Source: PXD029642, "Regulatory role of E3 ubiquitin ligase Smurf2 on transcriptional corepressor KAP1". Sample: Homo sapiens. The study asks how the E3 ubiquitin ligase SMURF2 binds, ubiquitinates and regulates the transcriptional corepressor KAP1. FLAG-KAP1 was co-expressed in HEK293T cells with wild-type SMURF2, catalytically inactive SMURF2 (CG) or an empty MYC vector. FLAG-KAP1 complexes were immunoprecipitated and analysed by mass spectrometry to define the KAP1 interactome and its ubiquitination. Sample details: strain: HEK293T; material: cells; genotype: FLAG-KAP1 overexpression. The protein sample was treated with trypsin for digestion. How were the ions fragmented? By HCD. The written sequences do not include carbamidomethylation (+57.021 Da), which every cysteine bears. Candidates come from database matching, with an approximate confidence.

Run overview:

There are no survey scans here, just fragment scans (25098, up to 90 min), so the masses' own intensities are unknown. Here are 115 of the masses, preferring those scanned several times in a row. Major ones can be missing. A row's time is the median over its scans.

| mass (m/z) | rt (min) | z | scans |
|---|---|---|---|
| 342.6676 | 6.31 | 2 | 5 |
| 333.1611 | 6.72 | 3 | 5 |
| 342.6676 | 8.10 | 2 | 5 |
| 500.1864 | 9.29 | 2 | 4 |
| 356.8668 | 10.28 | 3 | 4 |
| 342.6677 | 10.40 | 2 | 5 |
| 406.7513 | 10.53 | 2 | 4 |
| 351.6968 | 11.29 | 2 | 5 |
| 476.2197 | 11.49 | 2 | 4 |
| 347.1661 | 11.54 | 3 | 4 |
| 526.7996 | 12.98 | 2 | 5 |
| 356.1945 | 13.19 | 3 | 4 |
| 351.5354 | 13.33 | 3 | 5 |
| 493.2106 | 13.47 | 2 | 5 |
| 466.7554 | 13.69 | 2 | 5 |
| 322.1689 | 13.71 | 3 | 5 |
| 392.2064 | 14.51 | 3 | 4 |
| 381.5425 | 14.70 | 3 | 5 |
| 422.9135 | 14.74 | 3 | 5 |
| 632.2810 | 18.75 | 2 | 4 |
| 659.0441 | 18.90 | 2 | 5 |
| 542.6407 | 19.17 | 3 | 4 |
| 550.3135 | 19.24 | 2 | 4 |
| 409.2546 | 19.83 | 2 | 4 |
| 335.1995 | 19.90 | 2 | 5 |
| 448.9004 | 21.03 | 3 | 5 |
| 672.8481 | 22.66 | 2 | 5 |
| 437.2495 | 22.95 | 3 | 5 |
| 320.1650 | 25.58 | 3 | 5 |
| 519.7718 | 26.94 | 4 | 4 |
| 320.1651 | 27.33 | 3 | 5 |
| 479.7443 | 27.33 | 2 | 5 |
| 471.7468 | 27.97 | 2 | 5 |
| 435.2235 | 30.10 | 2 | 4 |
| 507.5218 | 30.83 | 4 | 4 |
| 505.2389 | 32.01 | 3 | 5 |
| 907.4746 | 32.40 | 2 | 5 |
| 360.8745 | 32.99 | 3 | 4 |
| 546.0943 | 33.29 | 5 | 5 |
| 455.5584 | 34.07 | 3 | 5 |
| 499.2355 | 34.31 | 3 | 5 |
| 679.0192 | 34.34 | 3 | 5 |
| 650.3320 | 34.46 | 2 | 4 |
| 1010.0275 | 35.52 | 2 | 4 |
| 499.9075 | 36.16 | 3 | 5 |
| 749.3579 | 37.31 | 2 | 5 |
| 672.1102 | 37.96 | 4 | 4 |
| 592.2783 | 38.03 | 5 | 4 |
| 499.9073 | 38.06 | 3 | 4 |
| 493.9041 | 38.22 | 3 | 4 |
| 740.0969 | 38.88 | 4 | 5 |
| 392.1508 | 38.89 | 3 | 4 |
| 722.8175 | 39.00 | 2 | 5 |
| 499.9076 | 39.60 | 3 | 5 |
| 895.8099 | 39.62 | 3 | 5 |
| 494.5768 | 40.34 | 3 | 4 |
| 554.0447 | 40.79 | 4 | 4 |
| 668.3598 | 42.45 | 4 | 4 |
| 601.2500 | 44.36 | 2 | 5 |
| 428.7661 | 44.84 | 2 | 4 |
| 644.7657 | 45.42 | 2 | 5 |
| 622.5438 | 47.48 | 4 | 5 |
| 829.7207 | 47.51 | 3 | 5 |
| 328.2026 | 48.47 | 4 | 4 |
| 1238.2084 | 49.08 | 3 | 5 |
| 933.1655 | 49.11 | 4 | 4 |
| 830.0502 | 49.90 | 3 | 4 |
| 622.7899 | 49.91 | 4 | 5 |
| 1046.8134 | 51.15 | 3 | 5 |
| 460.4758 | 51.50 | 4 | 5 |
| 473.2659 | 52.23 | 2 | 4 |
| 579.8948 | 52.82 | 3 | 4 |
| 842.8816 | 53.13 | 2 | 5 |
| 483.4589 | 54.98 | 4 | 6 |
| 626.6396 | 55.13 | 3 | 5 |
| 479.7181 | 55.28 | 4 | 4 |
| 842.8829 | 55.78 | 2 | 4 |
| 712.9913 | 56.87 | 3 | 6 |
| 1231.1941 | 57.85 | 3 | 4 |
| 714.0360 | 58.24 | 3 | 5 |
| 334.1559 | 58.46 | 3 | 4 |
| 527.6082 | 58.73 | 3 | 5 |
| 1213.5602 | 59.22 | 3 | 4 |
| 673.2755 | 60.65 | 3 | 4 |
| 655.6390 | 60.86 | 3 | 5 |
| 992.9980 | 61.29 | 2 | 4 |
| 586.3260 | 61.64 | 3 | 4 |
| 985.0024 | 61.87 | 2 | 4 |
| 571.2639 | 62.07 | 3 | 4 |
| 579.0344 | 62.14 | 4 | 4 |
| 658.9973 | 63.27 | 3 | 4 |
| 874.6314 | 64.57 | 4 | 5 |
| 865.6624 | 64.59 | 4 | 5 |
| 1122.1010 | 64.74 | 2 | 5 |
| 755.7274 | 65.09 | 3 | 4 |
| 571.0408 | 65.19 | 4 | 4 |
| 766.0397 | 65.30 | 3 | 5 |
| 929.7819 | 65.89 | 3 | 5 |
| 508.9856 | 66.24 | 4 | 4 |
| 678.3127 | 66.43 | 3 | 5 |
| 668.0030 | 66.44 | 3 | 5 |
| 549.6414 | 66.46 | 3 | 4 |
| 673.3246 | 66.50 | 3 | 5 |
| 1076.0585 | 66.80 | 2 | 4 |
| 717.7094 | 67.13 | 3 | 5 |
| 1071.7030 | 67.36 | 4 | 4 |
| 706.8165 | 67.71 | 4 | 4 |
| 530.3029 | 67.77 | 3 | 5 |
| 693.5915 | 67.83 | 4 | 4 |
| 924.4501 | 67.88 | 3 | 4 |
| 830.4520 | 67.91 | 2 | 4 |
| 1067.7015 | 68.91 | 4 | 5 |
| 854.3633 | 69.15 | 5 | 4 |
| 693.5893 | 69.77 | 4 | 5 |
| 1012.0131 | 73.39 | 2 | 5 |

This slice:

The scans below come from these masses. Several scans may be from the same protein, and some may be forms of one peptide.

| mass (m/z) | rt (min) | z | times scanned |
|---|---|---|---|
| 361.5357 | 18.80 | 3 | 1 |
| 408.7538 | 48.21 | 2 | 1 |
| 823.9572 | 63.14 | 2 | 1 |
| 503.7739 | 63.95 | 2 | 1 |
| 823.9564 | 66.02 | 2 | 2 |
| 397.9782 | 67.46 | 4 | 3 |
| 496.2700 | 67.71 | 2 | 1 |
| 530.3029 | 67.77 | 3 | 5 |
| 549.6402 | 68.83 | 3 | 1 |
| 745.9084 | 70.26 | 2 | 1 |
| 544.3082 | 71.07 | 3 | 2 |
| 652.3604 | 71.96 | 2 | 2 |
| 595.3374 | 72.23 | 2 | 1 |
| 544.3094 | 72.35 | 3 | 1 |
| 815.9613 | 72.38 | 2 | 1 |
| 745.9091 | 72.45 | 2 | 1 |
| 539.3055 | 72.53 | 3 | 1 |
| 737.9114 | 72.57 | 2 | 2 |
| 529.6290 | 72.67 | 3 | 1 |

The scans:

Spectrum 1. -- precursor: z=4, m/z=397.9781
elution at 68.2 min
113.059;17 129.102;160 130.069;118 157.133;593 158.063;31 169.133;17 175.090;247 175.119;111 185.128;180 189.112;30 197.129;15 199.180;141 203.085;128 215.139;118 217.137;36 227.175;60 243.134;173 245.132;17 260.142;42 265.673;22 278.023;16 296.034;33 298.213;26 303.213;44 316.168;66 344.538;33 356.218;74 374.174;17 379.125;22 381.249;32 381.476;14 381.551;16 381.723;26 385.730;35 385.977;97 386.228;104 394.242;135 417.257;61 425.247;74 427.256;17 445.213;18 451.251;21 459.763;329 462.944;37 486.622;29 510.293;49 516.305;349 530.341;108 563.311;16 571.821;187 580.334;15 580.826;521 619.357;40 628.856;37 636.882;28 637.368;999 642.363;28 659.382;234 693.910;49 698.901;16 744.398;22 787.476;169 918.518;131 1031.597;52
Peaks accounted for:
175.119 y1
303.213 y2
417.257 y3
530.341 y4
265.673 y4 2+
659.382 y5
787.476 y6
394.242 y6 2+
918.518 y7
459.763 y7 2+
1031.597 y8
516.305 y8 2+
344.538 y8 3+
580.826 y9 2+
637.368 y10 2+
425.247 y10 3+
693.910 y11 2+
462.944 y11 3+
486.622 y12 3+
203.085 b2
316.168 b3
385.730 y6-NH3 2+
451.251 y7-NH3 2+
571.821 y9-H2O 2+
628.856 y10-NH3 2+
175.090 a2
157.133 int(AI-CO)
185.128 int(AI)
199.180 int(IL-CO)
215.139 int(LQ[Deamidated]-CO)
217.137 int(IM-CO)
227.175 int(IL)
243.134 int(LQ[Deamidated])
245.132 int(IM)
260.142 int(MK)
298.213 int(AIL)
356.218 int(ILQ[Deamidated])
374.174 int(Q[Deamidated]IM)
427.256 int(AILQ[Deamidated])
Plausible peptides:
#1 MAILQ[Deamidated]IMKELNKR 0.99

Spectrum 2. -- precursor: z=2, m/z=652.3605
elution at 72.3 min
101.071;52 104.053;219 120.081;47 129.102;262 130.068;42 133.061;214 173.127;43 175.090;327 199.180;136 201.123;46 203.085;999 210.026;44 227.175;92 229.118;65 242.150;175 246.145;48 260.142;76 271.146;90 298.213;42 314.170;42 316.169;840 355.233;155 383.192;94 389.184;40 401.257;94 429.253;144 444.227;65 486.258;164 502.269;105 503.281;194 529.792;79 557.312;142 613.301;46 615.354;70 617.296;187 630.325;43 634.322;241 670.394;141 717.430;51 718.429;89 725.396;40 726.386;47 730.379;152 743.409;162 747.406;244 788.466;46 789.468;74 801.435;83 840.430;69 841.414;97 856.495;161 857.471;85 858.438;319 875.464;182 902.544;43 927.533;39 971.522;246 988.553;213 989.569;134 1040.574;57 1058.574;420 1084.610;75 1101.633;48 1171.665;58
Peaks accounted for:
133.061 y1
246.145 y2
503.281 y4
634.322 y5
747.406 y6
875.464 y7
988.553 y8
1101.633 y9
203.085 b2
316.169 b3
429.253 b4
557.312 b5
670.394 b6
801.435 b7
1058.574 b9
529.792 b9 2+
1171.665 b10
229.118 y2-NH3
486.258 y4-NH3
617.296 y5-NH3
730.379 y6-NH3
858.438 y7-NH3
971.522 y8-NH3
1084.610 y9-NH3
175.090 a2
401.257 a4
199.180 int(IL-CO)
227.175 int(IL)
242.150 int(LQ)
260.142 int(MK)
298.213 int(AIL)
355.233 int(ILQ)
389.184 int(MKE)
502.269 int(IMKE)
101.071 imm. Q
104.053 imm. M
Plausible peptides:
#1 MAILQIMKELN 0.99

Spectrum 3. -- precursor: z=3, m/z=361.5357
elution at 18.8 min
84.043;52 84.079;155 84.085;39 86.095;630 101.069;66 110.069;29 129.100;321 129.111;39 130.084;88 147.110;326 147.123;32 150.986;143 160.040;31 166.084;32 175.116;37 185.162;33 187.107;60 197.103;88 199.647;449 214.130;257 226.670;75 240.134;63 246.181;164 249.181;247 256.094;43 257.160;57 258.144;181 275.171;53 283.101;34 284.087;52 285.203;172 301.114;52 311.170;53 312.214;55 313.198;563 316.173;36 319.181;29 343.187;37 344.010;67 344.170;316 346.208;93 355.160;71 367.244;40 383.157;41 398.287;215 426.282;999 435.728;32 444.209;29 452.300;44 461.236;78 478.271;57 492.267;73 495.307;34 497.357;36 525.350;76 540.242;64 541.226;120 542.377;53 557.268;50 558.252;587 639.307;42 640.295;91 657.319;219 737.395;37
Peaks accounted for:
147.110 y1
275.171 y2
346.208 y3
461.236 y4
558.252 y5
657.319 y6
214.130 b2
313.198 b3
426.282 b4
525.350 b5
737.395 b7
130.084 y1-NH3
257.160 y2-H2O
258.144 y2-NH3
444.209 y4-NH3
540.242 y5-H2O
541.226 y5-NH3
639.307 y6-H2O
640.295 y6-NH3
197.103 b2-NH3
285.203 a3
398.287 a4
497.357 a5
284.087 int(N[Ammonia-loss]DA)
383.157 int(VN[Ammonia-loss]DA)
84.043 imm. Q-NH3
84.079 imm. K-NH3
86.095 imm. L/I
101.069 imm. Q
Plausible peptides:
#1 GRVLVN[Ammonia-loss]DAQK 0.75

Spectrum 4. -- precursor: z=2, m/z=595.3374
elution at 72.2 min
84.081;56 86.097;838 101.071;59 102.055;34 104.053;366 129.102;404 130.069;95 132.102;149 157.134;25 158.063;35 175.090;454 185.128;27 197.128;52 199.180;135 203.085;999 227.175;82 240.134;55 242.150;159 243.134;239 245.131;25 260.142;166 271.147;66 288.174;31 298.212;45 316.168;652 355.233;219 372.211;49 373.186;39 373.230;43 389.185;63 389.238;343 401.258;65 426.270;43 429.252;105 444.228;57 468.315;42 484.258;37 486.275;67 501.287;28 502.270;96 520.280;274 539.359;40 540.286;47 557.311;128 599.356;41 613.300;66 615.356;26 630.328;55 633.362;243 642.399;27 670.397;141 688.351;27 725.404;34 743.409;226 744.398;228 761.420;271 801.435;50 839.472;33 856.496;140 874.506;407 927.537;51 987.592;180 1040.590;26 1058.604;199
Compared with scan 2, the neutral mass is about 114.05 Da lighter. Shared peaks include scan 2's b2, b3, b4, b5, b6 and b7. Shifted by that mass: that scan's y2 to 132.102 (y1 here), y4 to 389.238 (y3 here), y5 to 520.280 (y4 here), y6 to 633.362 (y5 here), y7 to 761.420 (y6 here).
Peaks accounted for:
132.102 y1
389.238 y3
520.280 y4
633.362 y5
761.420 y6
874.506 y7
987.592 y8
203.085 b2
316.168 b3
429.252 b4
557.311 b5
670.397 b6
801.435 b7
243.134 y2-H2O
372.211 y3-NH3
502.270 y4-H2O
615.356 y5-H2O
743.409 y6-H2O
744.398 y6-NH3
856.496 y7-H2O
540.286 b5-NH3
175.090 a2
288.174 a3
401.258 a4
642.399 a6
157.134 int(AI-CO)
185.128 int(AI)
199.180 int(IL-CO)
227.175 int(IL)
242.150 int(LQ)
245.131 int(IM)
260.142 int(MK)
298.212 int(AIL)
355.233 int(ILQ)
389.185 int(MKE)
426.270 int(AILQ)
468.315 int(ILQI)
486.275 int(LQIM)
501.287 int(QIMK)
84.081 imm. K-NH3
86.097 imm. L/I
101.071 imm. Q
102.055 imm. E
104.053 imm. M
Plausible peptides:
#1 MAILQIMKEL 0.99

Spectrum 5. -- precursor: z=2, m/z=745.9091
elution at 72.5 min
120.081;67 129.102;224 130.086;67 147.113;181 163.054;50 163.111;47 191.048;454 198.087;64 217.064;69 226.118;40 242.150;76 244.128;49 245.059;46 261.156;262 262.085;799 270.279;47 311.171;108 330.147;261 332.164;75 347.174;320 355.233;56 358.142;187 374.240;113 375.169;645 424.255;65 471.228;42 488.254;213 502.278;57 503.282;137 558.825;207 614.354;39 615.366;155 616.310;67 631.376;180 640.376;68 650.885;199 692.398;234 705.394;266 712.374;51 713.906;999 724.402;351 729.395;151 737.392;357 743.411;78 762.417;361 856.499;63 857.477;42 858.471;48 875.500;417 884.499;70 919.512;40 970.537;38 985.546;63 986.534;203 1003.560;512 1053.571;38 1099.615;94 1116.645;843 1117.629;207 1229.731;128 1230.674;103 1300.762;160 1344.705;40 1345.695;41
Peaks accounted for:
147.113 y1
261.156 y2
374.240 y3
503.282 y4
631.376 y5
762.417 y6
875.500 y7
1003.560 y8
502.278 y8 2+
1116.645 y9
558.825 y9 2+
1229.731 y10
615.366 y10 2+
1300.762 y11
650.885 y11 2+
191.048 b1
262.085 b2
375.169 b3
488.254 b4
616.310 b5
729.395 b6
1344.705 b11
129.102 y1-H2O
130.086 y1-NH3
244.128 y2-NH3
614.354 y5-NH3
858.471 y7-NH3
985.546 y8-H2O
986.534 y8-NH3
1099.615 y9-NH3
198.087 b2-CH4SO
311.171 b3-CH4SO
424.255 b4-CH4SO
712.374 b6-NH3
1053.571 b9-CH4SO
163.054 a1
347.174 a3
713.906 parent-CH4SO 2+
737.392 parent-NH3 2+
242.150 int(LQ)
355.233 int(ILQ)
Plausible peptides:
#1 [Carbamyl]-M[Oxidation]AILQIMKELNK 0.90

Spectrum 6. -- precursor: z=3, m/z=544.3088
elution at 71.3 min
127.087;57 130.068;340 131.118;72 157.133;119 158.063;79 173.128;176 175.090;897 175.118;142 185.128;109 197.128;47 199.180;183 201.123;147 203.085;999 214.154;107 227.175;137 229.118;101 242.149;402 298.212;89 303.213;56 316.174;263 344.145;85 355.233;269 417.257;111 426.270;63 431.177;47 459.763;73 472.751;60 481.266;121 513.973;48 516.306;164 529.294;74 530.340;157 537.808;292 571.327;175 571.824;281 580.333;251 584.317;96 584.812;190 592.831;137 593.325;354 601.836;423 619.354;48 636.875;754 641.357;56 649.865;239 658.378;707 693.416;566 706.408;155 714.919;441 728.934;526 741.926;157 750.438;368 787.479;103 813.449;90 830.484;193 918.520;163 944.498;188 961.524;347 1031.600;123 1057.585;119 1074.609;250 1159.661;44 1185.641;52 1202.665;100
Relative to scan 1, this peptide measures about 42.02 Da heavier. Shared peaks include that scan's b2, y1, y2, y3 and y4. Moved by the same mass, divided by the ion's charge: scan 1's y9 2+ to 601.836, y10 2+ to 658.378, y11 2+ to 714.919.
Peaks accounted for:
175.118 y1
303.213 y2
417.257 y3
530.340 y4
830.484 y6
961.524 y7
481.266 y7 2+
1074.609 y8
537.808 y8 2+
1202.665 y9
601.836 y9 2+
658.378 y10 2+
714.919 y11 2+
750.438 y12 2+
203.085 b2
813.449 y6-NH3
944.498 y7-NH3
472.751 y7-NH3 2+
1057.585 y8-NH3
529.294 y8-NH3 2+
1185.641 y9-NH3
592.831 y9-H2O 2+
593.325 y9-NH3 2+
649.865 y10-NH3 2+
706.408 y11-NH3 2+
741.926 y12-NH3 2+
175.090 a2
157.133 int(AI-CO)
185.128 int(AI)
199.180 int(IL-CO)
214.154 int(LQ-CO)
227.175 int(IL)
242.149 int(LQ)
298.212 int(AIL)
355.233 int(ILQ)
426.270 int(AILQ)
Plausible peptides:
#1 MAILQIMK[Carbamyl]ELNKR 0.85

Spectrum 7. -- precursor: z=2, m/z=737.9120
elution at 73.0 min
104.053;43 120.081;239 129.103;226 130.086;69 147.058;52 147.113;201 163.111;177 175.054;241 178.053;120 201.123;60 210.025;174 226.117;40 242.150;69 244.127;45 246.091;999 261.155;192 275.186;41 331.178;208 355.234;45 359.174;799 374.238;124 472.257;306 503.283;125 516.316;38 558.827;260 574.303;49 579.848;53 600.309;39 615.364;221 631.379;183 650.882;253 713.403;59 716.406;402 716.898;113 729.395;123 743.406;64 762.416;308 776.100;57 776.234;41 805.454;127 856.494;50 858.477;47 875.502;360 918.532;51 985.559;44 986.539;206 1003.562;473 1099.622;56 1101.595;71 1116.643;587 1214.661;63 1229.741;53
Compared with scan 5, this peptide measures about 15.99 Da lighter. Recurring here: that scan's y6, y7, y8, y9, y9 2+, y10, y10 2+ and y11 2+. Moved by the same mass: scan 5's b1 to 175.054, b2 to 246.091, b3 to 359.174, b4 to 472.257, b5 to 600.309.
Peaks accounted for:
147.113 y1
261.155 y2
374.238 y3
503.283 y4
631.379 y5
762.416 y6
875.502 y7
1003.562 y8
1116.643 y9
558.827 y9 2+
1229.741 y10
615.364 y10 2+
650.882 y11 2+
175.054 b1
246.091 b2
359.174 b3
472.257 b4
600.309 b5
713.403 b6
1214.661 b10
129.103 y1-H2O
130.086 y1-NH3
244.127 y2-NH3
858.477 y7-NH3
985.559 y8-H2O
986.539 y8-NH3
1099.622 y9-NH3
147.058 a1
331.178 a3
729.395 parent-NH3 2+
242.150 int(LQ)
355.234 int(ILQ)
104.053 imm. M
Plausible peptides:
#1 [Carbamyl]-MAILQIMKELNK 0.90

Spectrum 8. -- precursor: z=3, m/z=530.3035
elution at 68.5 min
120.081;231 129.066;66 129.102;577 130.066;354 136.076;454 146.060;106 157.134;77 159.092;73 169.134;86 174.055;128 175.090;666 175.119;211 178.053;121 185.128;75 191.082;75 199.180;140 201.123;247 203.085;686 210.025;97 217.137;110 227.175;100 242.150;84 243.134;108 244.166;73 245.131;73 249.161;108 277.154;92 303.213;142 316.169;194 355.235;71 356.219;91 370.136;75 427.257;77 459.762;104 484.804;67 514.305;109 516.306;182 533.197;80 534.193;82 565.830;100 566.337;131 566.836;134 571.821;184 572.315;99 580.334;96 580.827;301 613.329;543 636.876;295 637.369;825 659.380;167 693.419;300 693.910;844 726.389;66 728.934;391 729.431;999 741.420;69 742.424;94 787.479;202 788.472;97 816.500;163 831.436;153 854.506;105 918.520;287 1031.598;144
The same neutral mass as scan 1, at another charge and at about the same time. Recurring here: scan 1's y6, y7, y7 2+, y8, y8 2+, y9 2+, y10 2+ and y11 2+.
Peaks accounted for:
175.119 y1
303.213 y2
659.380 y5
787.479 y6
918.520 y7
459.762 y7 2+
1031.598 y8
516.306 y8 2+
580.827 y9 2+
637.369 y10 2+
693.910 y11 2+
729.431 y12 2+
203.085 b2
316.169 b3
571.821 y9-H2O 2+
572.315 y9-NH3 2+
175.090 a2
157.134 int(AI-CO)
185.128 int(AI)
199.180 int(IL-CO)
217.137 int(IM-CO)
227.175 int(IL)
243.134 int(LQ[Deamidated])
245.131 int(IM)
356.219 int(ILQ[Deamidated])
427.257 int(AILQ[Deamidated])
Plausible peptides:
#1 MAILQ[Deamidated]IMKELNKR 0.95

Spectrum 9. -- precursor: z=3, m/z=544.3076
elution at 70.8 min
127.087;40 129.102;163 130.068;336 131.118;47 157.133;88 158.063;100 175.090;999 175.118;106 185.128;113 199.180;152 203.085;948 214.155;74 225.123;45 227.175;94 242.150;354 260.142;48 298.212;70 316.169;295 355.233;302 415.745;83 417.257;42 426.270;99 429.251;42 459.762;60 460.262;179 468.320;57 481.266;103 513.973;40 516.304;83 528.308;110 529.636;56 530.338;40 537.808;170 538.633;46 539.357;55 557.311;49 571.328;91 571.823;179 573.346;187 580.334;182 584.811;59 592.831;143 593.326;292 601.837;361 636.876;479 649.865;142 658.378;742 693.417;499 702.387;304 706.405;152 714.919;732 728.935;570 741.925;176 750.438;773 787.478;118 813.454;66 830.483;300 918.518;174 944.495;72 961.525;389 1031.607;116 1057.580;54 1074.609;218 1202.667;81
Same precursor as scan 6. A modification may sit on another residue here, which would move the fragments between the two sites. Shared peaks include that scan's y7 2+, y8, y8 2+, y9, y9 2+, y10 2+, y11 2+ and y12 2+.
Peaks accounted for:
175.118 y1
460.262 y3
573.346 y4
702.387 y5
830.483 y6
415.745 y6 2+
961.525 y7
481.266 y7 2+
1074.609 y8
537.808 y8 2+
1202.667 y9
601.837 y9 2+
658.378 y10 2+
714.919 y11 2+
750.438 y12 2+
203.085 b2
316.169 b3
429.251 b4
557.311 b5
813.454 y6-NH3
944.495 y7-NH3
1057.580 y8-NH3
592.831 y9-H2O 2+
593.326 y9-NH3 2+
649.865 y10-NH3 2+
706.405 y11-NH3 2+
741.925 y12-NH3 2+
175.090 a2
538.633 parent-NH3 3+
157.133 int(AI-CO)
185.128 int(AI)
199.180 int(IL-CO)
214.155 int(LQ-CO)
227.175 int(IL)
242.150 int(LQ)
260.142 int(MK)
298.212 int(AIL)
355.233 int(ILQ)
426.270 int(AILQ)
468.320 int(ILQI)
Plausible peptides:
#1 MAILQIMKELNK[Carbamyl]R 0.80

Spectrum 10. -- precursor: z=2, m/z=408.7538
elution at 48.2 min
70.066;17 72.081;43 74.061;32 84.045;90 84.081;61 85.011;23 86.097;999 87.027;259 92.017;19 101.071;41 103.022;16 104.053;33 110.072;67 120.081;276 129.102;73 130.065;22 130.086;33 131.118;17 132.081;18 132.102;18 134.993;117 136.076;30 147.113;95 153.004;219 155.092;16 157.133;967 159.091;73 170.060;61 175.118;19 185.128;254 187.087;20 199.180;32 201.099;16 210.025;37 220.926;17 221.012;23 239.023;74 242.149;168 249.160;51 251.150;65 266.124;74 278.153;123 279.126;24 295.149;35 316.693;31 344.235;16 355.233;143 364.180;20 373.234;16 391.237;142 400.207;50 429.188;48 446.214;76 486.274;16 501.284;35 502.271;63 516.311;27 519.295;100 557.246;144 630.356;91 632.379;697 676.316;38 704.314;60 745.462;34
Peaks accounted for:
147.113 y1
278.153 y2
391.237 y3
519.295 y4
632.379 y5
316.693 y5 2+
745.462 y6
373.234 y6 2+
185.128 b2
129.102 y1-H2O
130.086 y1-NH3
501.284 y4-H2O
502.271 y4-NH3
157.133 a2
242.149 int(LQ)
355.233 int(ILQ)
486.274 int(LQIM)
84.045 imm. Q-NH3
84.081 imm. K-NH3
86.097 imm. L/I
101.071 imm. Q
104.053 imm. M
Plausible peptides:
#1 AILQIMK 0.99

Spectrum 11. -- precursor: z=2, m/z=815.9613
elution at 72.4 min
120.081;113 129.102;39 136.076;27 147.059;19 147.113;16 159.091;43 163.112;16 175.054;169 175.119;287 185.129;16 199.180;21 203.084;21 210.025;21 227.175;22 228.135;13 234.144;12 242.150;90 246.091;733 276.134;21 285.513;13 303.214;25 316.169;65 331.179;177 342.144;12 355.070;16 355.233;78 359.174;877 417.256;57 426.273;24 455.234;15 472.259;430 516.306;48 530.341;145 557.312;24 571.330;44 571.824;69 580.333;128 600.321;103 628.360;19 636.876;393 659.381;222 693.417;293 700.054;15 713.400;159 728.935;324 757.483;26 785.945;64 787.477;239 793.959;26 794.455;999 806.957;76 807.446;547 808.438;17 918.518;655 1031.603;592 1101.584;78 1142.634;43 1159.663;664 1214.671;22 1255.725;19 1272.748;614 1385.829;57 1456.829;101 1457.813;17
The same neutral mass as scan 6, at another charge. A modification may sit on another residue here, which would move the fragments between the two sites. Recurring here: that scan's y1, y2, y3 and y4.
Peaks accounted for:
175.119 y1
303.214 y2
417.256 y3
530.341 y4
659.381 y5
787.477 y6
918.518 y7
1031.603 y8
516.306 y8 2+
1159.663 y9
580.333 y9 2+
1272.748 y10
636.876 y10 2+
1385.829 y11
693.417 y11 2+
728.935 y12 2+
175.054 b1
246.091 b2
359.174 b3
472.259 b4
600.321 b5
713.400 b6
1101.584 b9
1214.671 b10
1142.634 y9-NH3
571.330 y9-H2O 2+
571.824 y9-NH3 2+
1255.725 y10-NH3
628.360 y10-NH3 2+
147.059 a1
331.179 a3
806.957 parent-H2O 2+
807.446 parent-NH3 2+
185.129 int(AI)
199.180 int(IL-CO)
227.175 int(IL)
228.135 int(LN)
242.150 int(LQ)
355.233 int(ILQ)
426.273 int(AILQ)
Plausible peptides:
#1 [Carbamyl]-MAILQIMKELNKR 0.90

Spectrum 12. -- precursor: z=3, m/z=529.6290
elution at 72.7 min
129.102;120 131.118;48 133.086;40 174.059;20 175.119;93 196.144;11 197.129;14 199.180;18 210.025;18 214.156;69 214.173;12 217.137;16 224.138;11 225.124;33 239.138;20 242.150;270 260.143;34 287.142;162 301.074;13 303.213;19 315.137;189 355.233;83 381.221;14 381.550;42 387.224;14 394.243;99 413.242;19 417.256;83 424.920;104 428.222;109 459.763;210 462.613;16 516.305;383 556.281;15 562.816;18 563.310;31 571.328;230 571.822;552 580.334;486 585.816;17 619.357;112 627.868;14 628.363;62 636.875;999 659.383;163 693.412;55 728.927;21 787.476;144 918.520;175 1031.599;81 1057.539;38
Peaks accounted for: -
Plausible peptides: no peptide assigned

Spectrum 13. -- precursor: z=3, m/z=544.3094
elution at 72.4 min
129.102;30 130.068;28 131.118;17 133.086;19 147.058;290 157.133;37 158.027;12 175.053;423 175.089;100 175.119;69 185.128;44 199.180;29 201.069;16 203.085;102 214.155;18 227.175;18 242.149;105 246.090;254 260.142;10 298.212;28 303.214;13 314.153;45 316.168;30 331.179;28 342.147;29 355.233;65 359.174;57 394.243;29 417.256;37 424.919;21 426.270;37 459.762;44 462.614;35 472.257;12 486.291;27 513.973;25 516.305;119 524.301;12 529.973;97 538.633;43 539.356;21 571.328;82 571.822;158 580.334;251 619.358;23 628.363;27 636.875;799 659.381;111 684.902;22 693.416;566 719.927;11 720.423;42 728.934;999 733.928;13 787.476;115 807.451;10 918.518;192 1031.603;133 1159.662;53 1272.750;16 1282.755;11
The same neutral mass as scan 11, in a different charge state and at about the same time. Recurring here: that scan's y8, y8 2+, y9, y9 2+, y10, y10 2+, y11 2+ and y12 2+.
Peaks accounted for:
175.119 y1
303.214 y2
417.256 y3
659.381 y5
787.476 y6
394.243 y6 2+
918.518 y7
459.762 y7 2+
1031.603 y8
516.305 y8 2+
1159.662 y9
580.334 y9 2+
1272.750 y10
636.875 y10 2+
424.919 y10 3+
693.416 y11 2+
462.614 y11 3+
728.934 y12 2+
486.291 y12 3+
175.053 b1
246.090 b2
359.174 b3
472.257 b4
571.328 y9-H2O 2+
571.822 y9-NH3 2+
628.363 y10-NH3 2+
684.902 y11-NH3 2+
719.927 y12-H2O 2+
720.423 y12-NH3 2+
147.058 a1
331.179 a3
538.633 parent-NH3 3+
157.133 int(AI-CO)
185.128 int(AI)
199.180 int(IL-CO)
214.155 int(LQ-CO)
227.175 int(IL)
242.149 int(LQ)
260.142 int(MK)
298.212 int(AIL)
355.233 int(ILQ)
426.270 int(AILQ)
Plausible peptides:
#1 [Carbamyl]-MAILQIMKELNKR 0.90

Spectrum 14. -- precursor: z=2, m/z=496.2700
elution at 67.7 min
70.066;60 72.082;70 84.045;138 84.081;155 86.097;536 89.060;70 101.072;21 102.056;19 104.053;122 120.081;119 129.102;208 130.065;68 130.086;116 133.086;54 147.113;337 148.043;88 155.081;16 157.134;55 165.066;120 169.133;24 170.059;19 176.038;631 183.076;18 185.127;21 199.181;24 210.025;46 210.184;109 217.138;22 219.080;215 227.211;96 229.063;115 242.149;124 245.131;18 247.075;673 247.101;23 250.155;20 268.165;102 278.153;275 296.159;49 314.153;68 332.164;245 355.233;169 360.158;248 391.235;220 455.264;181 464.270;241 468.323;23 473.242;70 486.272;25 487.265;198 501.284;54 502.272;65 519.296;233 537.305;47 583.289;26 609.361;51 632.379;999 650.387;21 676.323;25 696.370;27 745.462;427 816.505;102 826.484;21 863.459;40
Relative to scan 10, this peptide measures about 175.03 Da heavier. The peaks in common include that scan's y1, y2, y3, y4, y5 and y6. Moved by the same mass: that scan's b2 to 360.158 (b3 here).
Peaks accounted for:
147.113 y1
278.153 y2
391.235 y3
519.296 y4
632.379 y5
745.462 y6
816.505 y7
176.038 b1
247.075 b2
360.158 b3
473.242 b4
129.102 y1-H2O
130.086 y1-NH3
501.284 y4-H2O
502.272 y4-NH3
183.076 b2-CH4SO
229.063 b2-H2O
296.159 b3-CH4SO
537.305 b5-CH4SO
583.289 b5-H2O
650.387 b6-CH4SO
696.370 b6-H2O
148.043 a1
219.080 a2
332.164 a3
464.270 parent-CH4SO 2+
487.265 parent-H2O 2+
157.134 int(AI-CO)
185.127 int(AI)
217.138 int(IM-CO)
242.149 int(LQ)
245.131 int(IM)
355.233 int(ILQ)
486.272 int(LQIM)
84.045 imm. Q-NH3
84.081 imm. K-NH3
86.097 imm. L/I
101.072 imm. Q
104.053 imm. M
Plausible peptides:
#1 [Formyl]-M[Oxidation]AILQIMK 0.90

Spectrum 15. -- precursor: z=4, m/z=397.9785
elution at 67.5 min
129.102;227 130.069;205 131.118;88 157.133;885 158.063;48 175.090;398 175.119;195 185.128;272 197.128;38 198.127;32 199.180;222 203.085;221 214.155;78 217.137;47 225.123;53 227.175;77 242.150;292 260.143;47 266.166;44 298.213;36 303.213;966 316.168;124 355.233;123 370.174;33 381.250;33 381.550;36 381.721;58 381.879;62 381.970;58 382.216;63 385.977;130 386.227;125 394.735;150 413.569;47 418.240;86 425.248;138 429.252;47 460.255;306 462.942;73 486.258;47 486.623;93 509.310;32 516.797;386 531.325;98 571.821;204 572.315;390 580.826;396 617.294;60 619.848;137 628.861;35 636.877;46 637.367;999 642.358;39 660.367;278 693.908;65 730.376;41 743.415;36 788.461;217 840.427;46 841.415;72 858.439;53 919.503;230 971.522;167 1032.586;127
The same precursor as scan 1. A modification may sit on another residue here, which would move the fragments between the two sites. Recurring here: that scan's y1, y2, y9 2+, y10 2+, y10 3+, y11 2+, y11 3+ and y12 3+.
Peaks accounted for:
175.119 y1
303.213 y2
418.240 y3
531.325 y4
266.166 y4 2+
660.367 y5
788.461 y6
394.735 y6 2+
919.503 y7
460.255 y7 2+
1032.586 y8
516.797 y8 2+
580.826 y9 2+
637.367 y10 2+
425.248 y10 3+
693.908 y11 2+
462.942 y11 3+
486.623 y12 3+
203.085 b2
316.168 b3
429.252 b4
642.358 y5-H2O
571.821 y9-H2O 2+
572.315 y9-NH3 2+
628.861 y10-NH3 2+
175.090 a2
157.133 int(AI-CO)
185.128 int(AI)
199.180 int(IL-CO)
214.155 int(LQ-CO)
227.175 int(IL)
242.150 int(LQ)
260.143 int(MK)
298.213 int(AIL)
355.233 int(ILQ)
486.258 int(KELN[Deamidated])
Plausible peptides:
#1 MAILQIMKELN[Deamidated]KR 0.99

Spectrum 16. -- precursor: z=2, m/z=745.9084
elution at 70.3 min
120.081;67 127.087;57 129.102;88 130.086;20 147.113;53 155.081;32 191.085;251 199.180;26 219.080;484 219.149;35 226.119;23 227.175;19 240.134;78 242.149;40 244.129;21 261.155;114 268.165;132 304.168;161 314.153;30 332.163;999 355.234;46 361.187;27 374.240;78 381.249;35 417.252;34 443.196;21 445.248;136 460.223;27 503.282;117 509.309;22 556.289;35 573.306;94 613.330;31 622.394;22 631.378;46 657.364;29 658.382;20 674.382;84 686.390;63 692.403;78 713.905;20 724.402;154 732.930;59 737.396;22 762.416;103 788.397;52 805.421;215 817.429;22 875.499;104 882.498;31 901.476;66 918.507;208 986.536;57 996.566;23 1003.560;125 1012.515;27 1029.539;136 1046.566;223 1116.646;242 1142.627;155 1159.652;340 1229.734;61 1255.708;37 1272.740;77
Same precursor as scan 5, but 2 min earlier. A modification may sit on another residue here, which would move the fragments between the two sites. Shared peaks include scan 5's y1, y2, y3 and y4.
Peaks accounted for:
147.113 y1
261.155 y2
374.240 y3
503.282 y4
674.382 y5
805.421 y6
918.507 y7
1046.566 y8
1159.652 y9
1272.740 y10
219.080 b2
332.163 b3
445.248 b4
573.306 b5
686.390 b6
817.429 b7
129.102 y1-H2O
130.086 y1-NH3
244.129 y2-NH3
788.397 y6-NH3
901.476 y7-NH3
1029.539 y8-NH3
1142.627 y9-NH3
1255.708 y10-NH3
155.081 b2-CH4SO
268.165 b3-CH4SO
314.153 b3-H2O
381.249 b4-CH4SO
509.309 b5-CH4SO
622.394 b6-CH4SO
191.085 a2
304.168 a3
417.252 a4
713.905 parent-CH4SO 2+
737.396 parent-NH3 2+
199.180 int(IL-CO)
227.175 int(IL)
242.149 int(LQ)
355.234 int(ILQ)
Plausible peptides:
#1 M[Oxidation]AILQIMK[Carbamyl]ELNK 0.90

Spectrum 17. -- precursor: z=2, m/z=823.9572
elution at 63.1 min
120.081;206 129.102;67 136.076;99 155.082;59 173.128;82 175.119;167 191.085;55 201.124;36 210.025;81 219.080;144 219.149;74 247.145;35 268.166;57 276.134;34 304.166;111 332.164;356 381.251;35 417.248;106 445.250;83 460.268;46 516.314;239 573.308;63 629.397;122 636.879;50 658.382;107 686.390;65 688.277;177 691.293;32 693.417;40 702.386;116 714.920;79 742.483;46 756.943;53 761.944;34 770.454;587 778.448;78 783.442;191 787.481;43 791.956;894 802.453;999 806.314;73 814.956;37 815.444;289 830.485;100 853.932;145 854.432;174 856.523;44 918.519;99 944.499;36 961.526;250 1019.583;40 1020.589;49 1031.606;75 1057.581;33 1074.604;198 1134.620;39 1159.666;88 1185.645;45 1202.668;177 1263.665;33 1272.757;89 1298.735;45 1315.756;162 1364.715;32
Relative to scan 6, this peptide measures about 16.00 Da heavier. Recurring here: scan 6's y1, y6, y7, y8, y9, y10 2+ and y11 2+. Moved by the same mass: scan 6's b2 to 219.080.
Peaks accounted for:
175.119 y1
460.268 y3
702.386 y5
830.485 y6
961.526 y7
1074.604 y8
1202.668 y9
1315.756 y10
658.382 y10 2+
714.920 y11 2+
219.080 b2
332.164 b3
445.250 b4
573.308 b5
686.390 b6
944.499 y7-NH3
1057.581 y8-NH3
1185.645 y9-NH3
1298.735 y10-NH3
155.082 b2-CH4SO
268.166 b3-CH4SO
381.251 b4-CH4SO
191.085 a2
304.166 a3
791.956 parent-CH4SO 2+
814.956 parent-H2O 2+
815.444 parent-NH3 2+
Plausible peptides:
#1 M[Oxidation]AILQIMKELNK[Carbamyl]R 0.85

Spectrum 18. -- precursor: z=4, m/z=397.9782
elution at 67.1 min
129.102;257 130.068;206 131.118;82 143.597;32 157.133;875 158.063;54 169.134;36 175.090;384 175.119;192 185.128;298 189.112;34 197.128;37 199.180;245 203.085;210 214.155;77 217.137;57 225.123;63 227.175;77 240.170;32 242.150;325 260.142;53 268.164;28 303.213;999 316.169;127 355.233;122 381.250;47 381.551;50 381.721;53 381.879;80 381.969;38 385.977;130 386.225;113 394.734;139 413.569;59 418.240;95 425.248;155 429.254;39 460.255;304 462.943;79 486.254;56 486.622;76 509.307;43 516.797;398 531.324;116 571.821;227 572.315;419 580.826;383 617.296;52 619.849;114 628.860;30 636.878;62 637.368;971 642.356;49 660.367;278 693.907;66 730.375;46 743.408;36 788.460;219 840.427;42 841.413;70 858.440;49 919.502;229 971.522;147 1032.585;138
The same precursor as scan 1. A modification may sit on another residue here, which would move the fragments between the two sites. The peaks in common include that scan's y1, y2, y9 2+, y10 2+, y10 3+, y11 2+, y11 3+ and y12 3+.
Peaks accounted for:
175.119 y1
303.213 y2
418.240 y3
531.324 y4
660.367 y5
788.460 y6
394.734 y6 2+
919.502 y7
460.255 y7 2+
1032.585 y8
516.797 y8 2+
580.826 y9 2+
637.368 y10 2+
425.248 y10 3+
693.907 y11 2+
462.943 y11 3+
486.622 y12 3+
203.085 b2
316.169 b3
429.254 b4
143.597 y2-NH3 2+
642.356 y5-H2O
386.225 y6-NH3 2+
571.821 y9-H2O 2+
572.315 y9-NH3 2+
628.860 y10-NH3 2+
175.090 a2
157.133 int(AI-CO)
185.128 int(AI)
199.180 int(IL-CO)
214.155 int(LQ-CO)
227.175 int(IL)
242.150 int(LQ)
260.142 int(MK)
355.233 int(ILQ)
486.254 int(KELN[Deamidated])
Plausible peptides:
#1 MAILQIMKELN[Deamidated]KR 0.99

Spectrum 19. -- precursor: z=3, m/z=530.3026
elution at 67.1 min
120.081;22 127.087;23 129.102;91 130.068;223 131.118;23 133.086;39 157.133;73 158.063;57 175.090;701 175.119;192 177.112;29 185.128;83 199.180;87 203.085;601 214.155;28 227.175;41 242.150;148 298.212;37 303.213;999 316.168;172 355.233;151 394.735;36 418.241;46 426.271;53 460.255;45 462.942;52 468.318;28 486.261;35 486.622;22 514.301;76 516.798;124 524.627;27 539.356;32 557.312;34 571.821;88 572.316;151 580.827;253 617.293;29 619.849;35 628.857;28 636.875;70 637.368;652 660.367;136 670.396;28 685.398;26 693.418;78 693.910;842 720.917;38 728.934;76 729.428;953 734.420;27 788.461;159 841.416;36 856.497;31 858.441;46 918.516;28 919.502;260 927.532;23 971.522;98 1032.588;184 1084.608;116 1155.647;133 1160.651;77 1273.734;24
Same neutral mass as scan 15, in a different charge state and at about the same time. Shared peaks include scan 15's y7 2+, y8, y8 2+, y9 2+, y10 2+, y11 2+, y11 3+ and y12 3+.
Peaks accounted for:
175.119 y1
303.213 y2
418.241 y3
660.367 y5
788.461 y6
394.735 y6 2+
919.502 y7
460.255 y7 2+
1032.588 y8
516.798 y8 2+
1160.651 y9
580.827 y9 2+
1273.734 y10
637.368 y10 2+
693.910 y11 2+
462.942 y11 3+
729.428 y12 2+
486.622 y12 3+
203.085 b2
316.168 b3
557.312 b5
670.396 b6
514.301 y4-NH3
571.821 y9-H2O 2+
572.316 y9-NH3 2+
628.857 y10-NH3 2+
685.398 y11-NH3 2+
720.917 y12-NH3 2+
175.090 a2
524.627 parent-NH3 3+
157.133 int(AI-CO)
185.128 int(AI)
199.180 int(IL-CO)
214.155 int(LQ-CO)
227.175 int(IL)
242.150 int(LQ)
298.212 int(AIL)
355.233 int(ILQ)
426.271 int(AILQ)
468.318 int(ILQI)
Plausible peptides:
#1 MAILQIMKELN[Deamidated]KR 0.99

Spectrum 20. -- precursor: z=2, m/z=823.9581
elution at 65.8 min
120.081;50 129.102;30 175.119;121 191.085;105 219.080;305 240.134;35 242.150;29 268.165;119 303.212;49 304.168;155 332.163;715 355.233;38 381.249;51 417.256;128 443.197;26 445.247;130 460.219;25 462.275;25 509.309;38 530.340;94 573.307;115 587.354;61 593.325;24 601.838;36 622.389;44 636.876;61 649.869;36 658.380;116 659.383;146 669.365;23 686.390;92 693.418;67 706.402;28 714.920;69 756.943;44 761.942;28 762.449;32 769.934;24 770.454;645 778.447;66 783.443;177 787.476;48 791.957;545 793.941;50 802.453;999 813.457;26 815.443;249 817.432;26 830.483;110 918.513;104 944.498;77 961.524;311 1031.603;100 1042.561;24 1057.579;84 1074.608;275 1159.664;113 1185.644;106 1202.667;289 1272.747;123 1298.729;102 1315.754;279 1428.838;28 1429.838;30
The same precursor as scan 17, but 3 min later. A modification may sit on another residue here, which would move the fragments between the two sites. Recurring here: scan 17's y1, y6, y7, y8, y9, y10, y10 2+ and y11 2+.
Peaks accounted for:
175.119 y1
303.212 y2
417.256 y3
530.340 y4
659.383 y5
830.483 y6
961.524 y7
1074.608 y8
1202.667 y9
601.838 y9 2+
1315.754 y10
658.380 y10 2+
1428.838 y11
714.920 y11 2+
219.080 b2
332.163 b3
445.247 b4
573.307 b5
686.390 b6
817.432 b7
813.457 y6-NH3
944.498 y7-NH3
1057.579 y8-NH3
1185.644 y9-NH3
593.325 y9-NH3 2+
1298.729 y10-NH3
649.869 y10-NH3 2+
706.402 y11-NH3 2+
268.165 b3-CH4SO
381.249 b4-CH4SO
509.309 b5-CH4SO
622.389 b6-CH4SO
669.365 b6-NH3
191.085 a2
304.168 a3
791.957 parent-CH4SO 2+
815.443 parent-NH3 2+
242.150 int(LQ)
355.233 int(ILQ)
1429.838 y11 13C
Plausible peptides:
#1 M[Oxidation]AILQIMK[Carbamyl]ELNKR 0.90

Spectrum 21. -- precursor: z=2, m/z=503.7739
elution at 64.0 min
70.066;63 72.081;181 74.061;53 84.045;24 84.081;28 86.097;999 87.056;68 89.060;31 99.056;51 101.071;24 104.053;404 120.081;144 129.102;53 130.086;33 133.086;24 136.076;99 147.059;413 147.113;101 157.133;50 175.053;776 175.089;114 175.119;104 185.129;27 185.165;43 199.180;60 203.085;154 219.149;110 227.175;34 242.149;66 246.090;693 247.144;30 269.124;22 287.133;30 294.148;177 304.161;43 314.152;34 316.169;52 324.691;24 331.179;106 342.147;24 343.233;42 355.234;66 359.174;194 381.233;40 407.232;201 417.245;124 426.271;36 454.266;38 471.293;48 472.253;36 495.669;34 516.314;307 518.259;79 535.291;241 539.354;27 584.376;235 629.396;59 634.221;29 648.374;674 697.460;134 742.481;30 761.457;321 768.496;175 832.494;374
Compared with scan 7, the neutral mass is about 468.28 Da lighter. Recurring here: scan 7's b1, b2, b3, b4 and y1. Shifted by that mass, divided by the ion's charge: scan 7's y6 to 294.148 (y2 here), y7 to 407.232 (y3 here), y8 to 535.291 (y4 here), y9 to 648.374 (y5 here), y9 2+ to 324.691 (y5 2+ here).
Peaks accounted for:
147.113 y1
294.148 y2
407.232 y3
535.291 y4
648.374 y5
324.691 y5 2+
761.457 y6
381.233 y6 2+
832.494 y7
175.053 b1
246.090 b2
359.174 b3
472.253 b4
129.102 y1-H2O
130.086 y1-NH3
343.233 y3-CH4SO
471.293 y4-CH4SO
518.259 y4-NH3
584.376 y5-CH4SO
697.460 y6-CH4SO
768.496 y7-CH4SO
147.059 a1
331.179 a3
157.133 int(AI-CO)
185.129 int(AI)
199.180 int(IL-CO)
227.175 int(IL)
242.149 int(LQ)
355.234 int(ILQ)
426.271 int(AILQ)
84.045 imm. Q-NH3
84.081 imm. K-NH3
86.097 imm. L/I
101.071 imm. Q
104.053 imm. M
Plausible peptides:
#1 [Carbamyl]-MAILQIM[Oxidation]K 0.90

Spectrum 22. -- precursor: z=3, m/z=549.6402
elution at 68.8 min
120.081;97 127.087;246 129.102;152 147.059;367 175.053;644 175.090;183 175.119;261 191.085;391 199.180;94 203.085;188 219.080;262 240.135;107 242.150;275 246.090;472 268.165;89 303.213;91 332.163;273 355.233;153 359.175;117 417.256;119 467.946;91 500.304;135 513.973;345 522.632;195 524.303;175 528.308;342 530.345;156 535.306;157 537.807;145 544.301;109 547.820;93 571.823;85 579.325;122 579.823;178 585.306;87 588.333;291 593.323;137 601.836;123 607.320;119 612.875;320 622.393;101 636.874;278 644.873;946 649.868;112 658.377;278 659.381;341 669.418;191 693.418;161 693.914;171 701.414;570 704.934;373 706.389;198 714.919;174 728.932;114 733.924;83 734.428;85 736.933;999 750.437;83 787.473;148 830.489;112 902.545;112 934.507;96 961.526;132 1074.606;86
The same neutral mass as scan 20, at another charge, but 3 min later. A modification may sit on another residue here, which would move the fragments between the two sites. Recurring here: scan 20's y1, y2, y3, y4 and y5.
Peaks accounted for:
175.119 y1
303.213 y2
417.256 y3
530.345 y4
659.381 y5
787.473 y6
934.507 y7
524.303 y8 2+
588.333 y9 2+
644.873 y10 2+
701.414 y11 2+
467.946 y11 3+
736.933 y12 2+
175.053 b1
246.090 b2
359.175 b3
579.325 y9-H2O 2+
579.823 y9-NH3 2+
612.875 y10-CH4SO 2+
669.418 y11-CH4SO 2+
704.934 y12-CH4SO 2+
607.320 b10-NH3 2+
147.059 a1
528.308 parent-CH4SO 3+
242.150 int(LQ)
355.233 int(ILQ)
Plausible peptides:
#1 [Carbamyl]-MAILQIM[Oxidation]KELNKR 0.90

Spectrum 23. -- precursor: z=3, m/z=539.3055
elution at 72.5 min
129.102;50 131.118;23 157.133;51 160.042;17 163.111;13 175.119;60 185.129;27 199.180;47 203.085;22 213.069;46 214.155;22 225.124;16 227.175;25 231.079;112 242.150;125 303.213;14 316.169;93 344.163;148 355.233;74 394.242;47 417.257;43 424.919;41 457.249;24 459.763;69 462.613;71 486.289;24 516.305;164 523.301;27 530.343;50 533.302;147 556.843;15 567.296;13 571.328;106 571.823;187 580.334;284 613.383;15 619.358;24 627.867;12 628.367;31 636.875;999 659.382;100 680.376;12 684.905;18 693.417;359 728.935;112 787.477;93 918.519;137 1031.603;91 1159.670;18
Compared with scan 6, this peptide measures about 15.01 Da lighter. The peaks in common include that scan's y1, y2, y3 and y4.
Peaks accounted for:
175.119 y1
303.213 y2
417.257 y3
530.343 y4
659.382 y5
787.477 y6
394.242 y6 2+
918.519 y7
459.763 y7 2+
1031.603 y8
516.305 y8 2+
1159.670 y9
580.334 y9 2+
636.875 y10 2+
424.919 y10 3+
693.417 y11 2+
462.613 y11 3+
728.935 y12 2+
160.042 b1
231.079 b2
344.163 b3
457.249 b4
571.328 y9-H2O 2+
571.823 y9-NH3 2+
627.867 y10-H2O 2+
628.367 y10-NH3 2+
684.905 y11-NH3 2+
213.069 b2-H2O
567.296 b5-H2O
680.376 b6-H2O
203.085 a2
316.169 a3
533.302 parent-H2O 3+
157.133 int(AI-CO)
185.129 int(AI)
199.180 int(IL-CO)
214.155 int(LQ-CO)
227.175 int(IL)
242.150 int(LQ)
355.233 int(ILQ)
Plausible peptides:
#1 [Formyl]-MAILQIMKELNKR 0.85

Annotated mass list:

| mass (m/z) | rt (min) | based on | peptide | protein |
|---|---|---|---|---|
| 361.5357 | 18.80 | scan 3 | GRVLVN[Ammonia-loss]DAQK (uncertain) | TRIM28, if the peptide is right |
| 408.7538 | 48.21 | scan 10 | AILQIMK | TRIM28 (or a close relative) |
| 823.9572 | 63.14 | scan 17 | M[Oxidation]AILQIMKELNK[Carbamyl]R | TRIM28 |
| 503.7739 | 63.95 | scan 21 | [Carbamyl]-MAILQIM[Oxidation]K | TRIM28 |
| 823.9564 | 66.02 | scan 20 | M[Oxidation]AILQIMK[Carbamyl]ELNKR | TRIM28 |
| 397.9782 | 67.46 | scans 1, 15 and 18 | MAILQIMKELN[Deamidated]KR | TRIM28 |
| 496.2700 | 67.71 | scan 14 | [Formyl]-M[Oxidation]AILQIMK | TRIM28 |
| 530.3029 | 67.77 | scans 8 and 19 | MAILQIMKELN[Deamidated]KR | TRIM28 |
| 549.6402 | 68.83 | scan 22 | [Carbamyl]-MAILQIM[Oxidation]KELNKR | TRIM28 |
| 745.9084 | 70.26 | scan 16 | M[Oxidation]AILQIMK[Carbamyl]ELNK | TRIM28 |
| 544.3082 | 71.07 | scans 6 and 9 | MAILQIMK[Carbamyl]ELNKR | TRIM28 |
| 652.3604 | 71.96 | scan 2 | MAILQIMKELN | TRIM28 |
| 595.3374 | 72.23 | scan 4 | MAILQIMKEL | TRIM28 |
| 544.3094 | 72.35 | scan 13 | [Carbamyl]-MAILQIMKELNKR | TRIM28 |
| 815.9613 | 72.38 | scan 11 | [Carbamyl]-MAILQIMKELNKR | TRIM28 |
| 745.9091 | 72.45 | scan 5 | [Carbamyl]-M[Oxidation]AILQIMKELNK | TRIM28 |
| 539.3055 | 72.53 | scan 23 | [Formyl]-MAILQIMKELNKR | TRIM28 |
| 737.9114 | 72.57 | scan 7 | [Carbamyl]-MAILQIMKELNK | TRIM28 |
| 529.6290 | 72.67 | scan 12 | unknown | - |

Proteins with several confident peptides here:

- Scans 1, 2, 4, 5, 6, 7, 8, 10, 11, 13, 14, 15, 16, 17, 18, 19, 20, 21, 22 and 23: 6 peptides of Transcription intermediary factor 1-beta (TRIM28, Q13263). These scans cover residues 297-309 of its 835 residues. 1 of the peptides could also come from a close relative. Scans 3 and 9 may belong here too.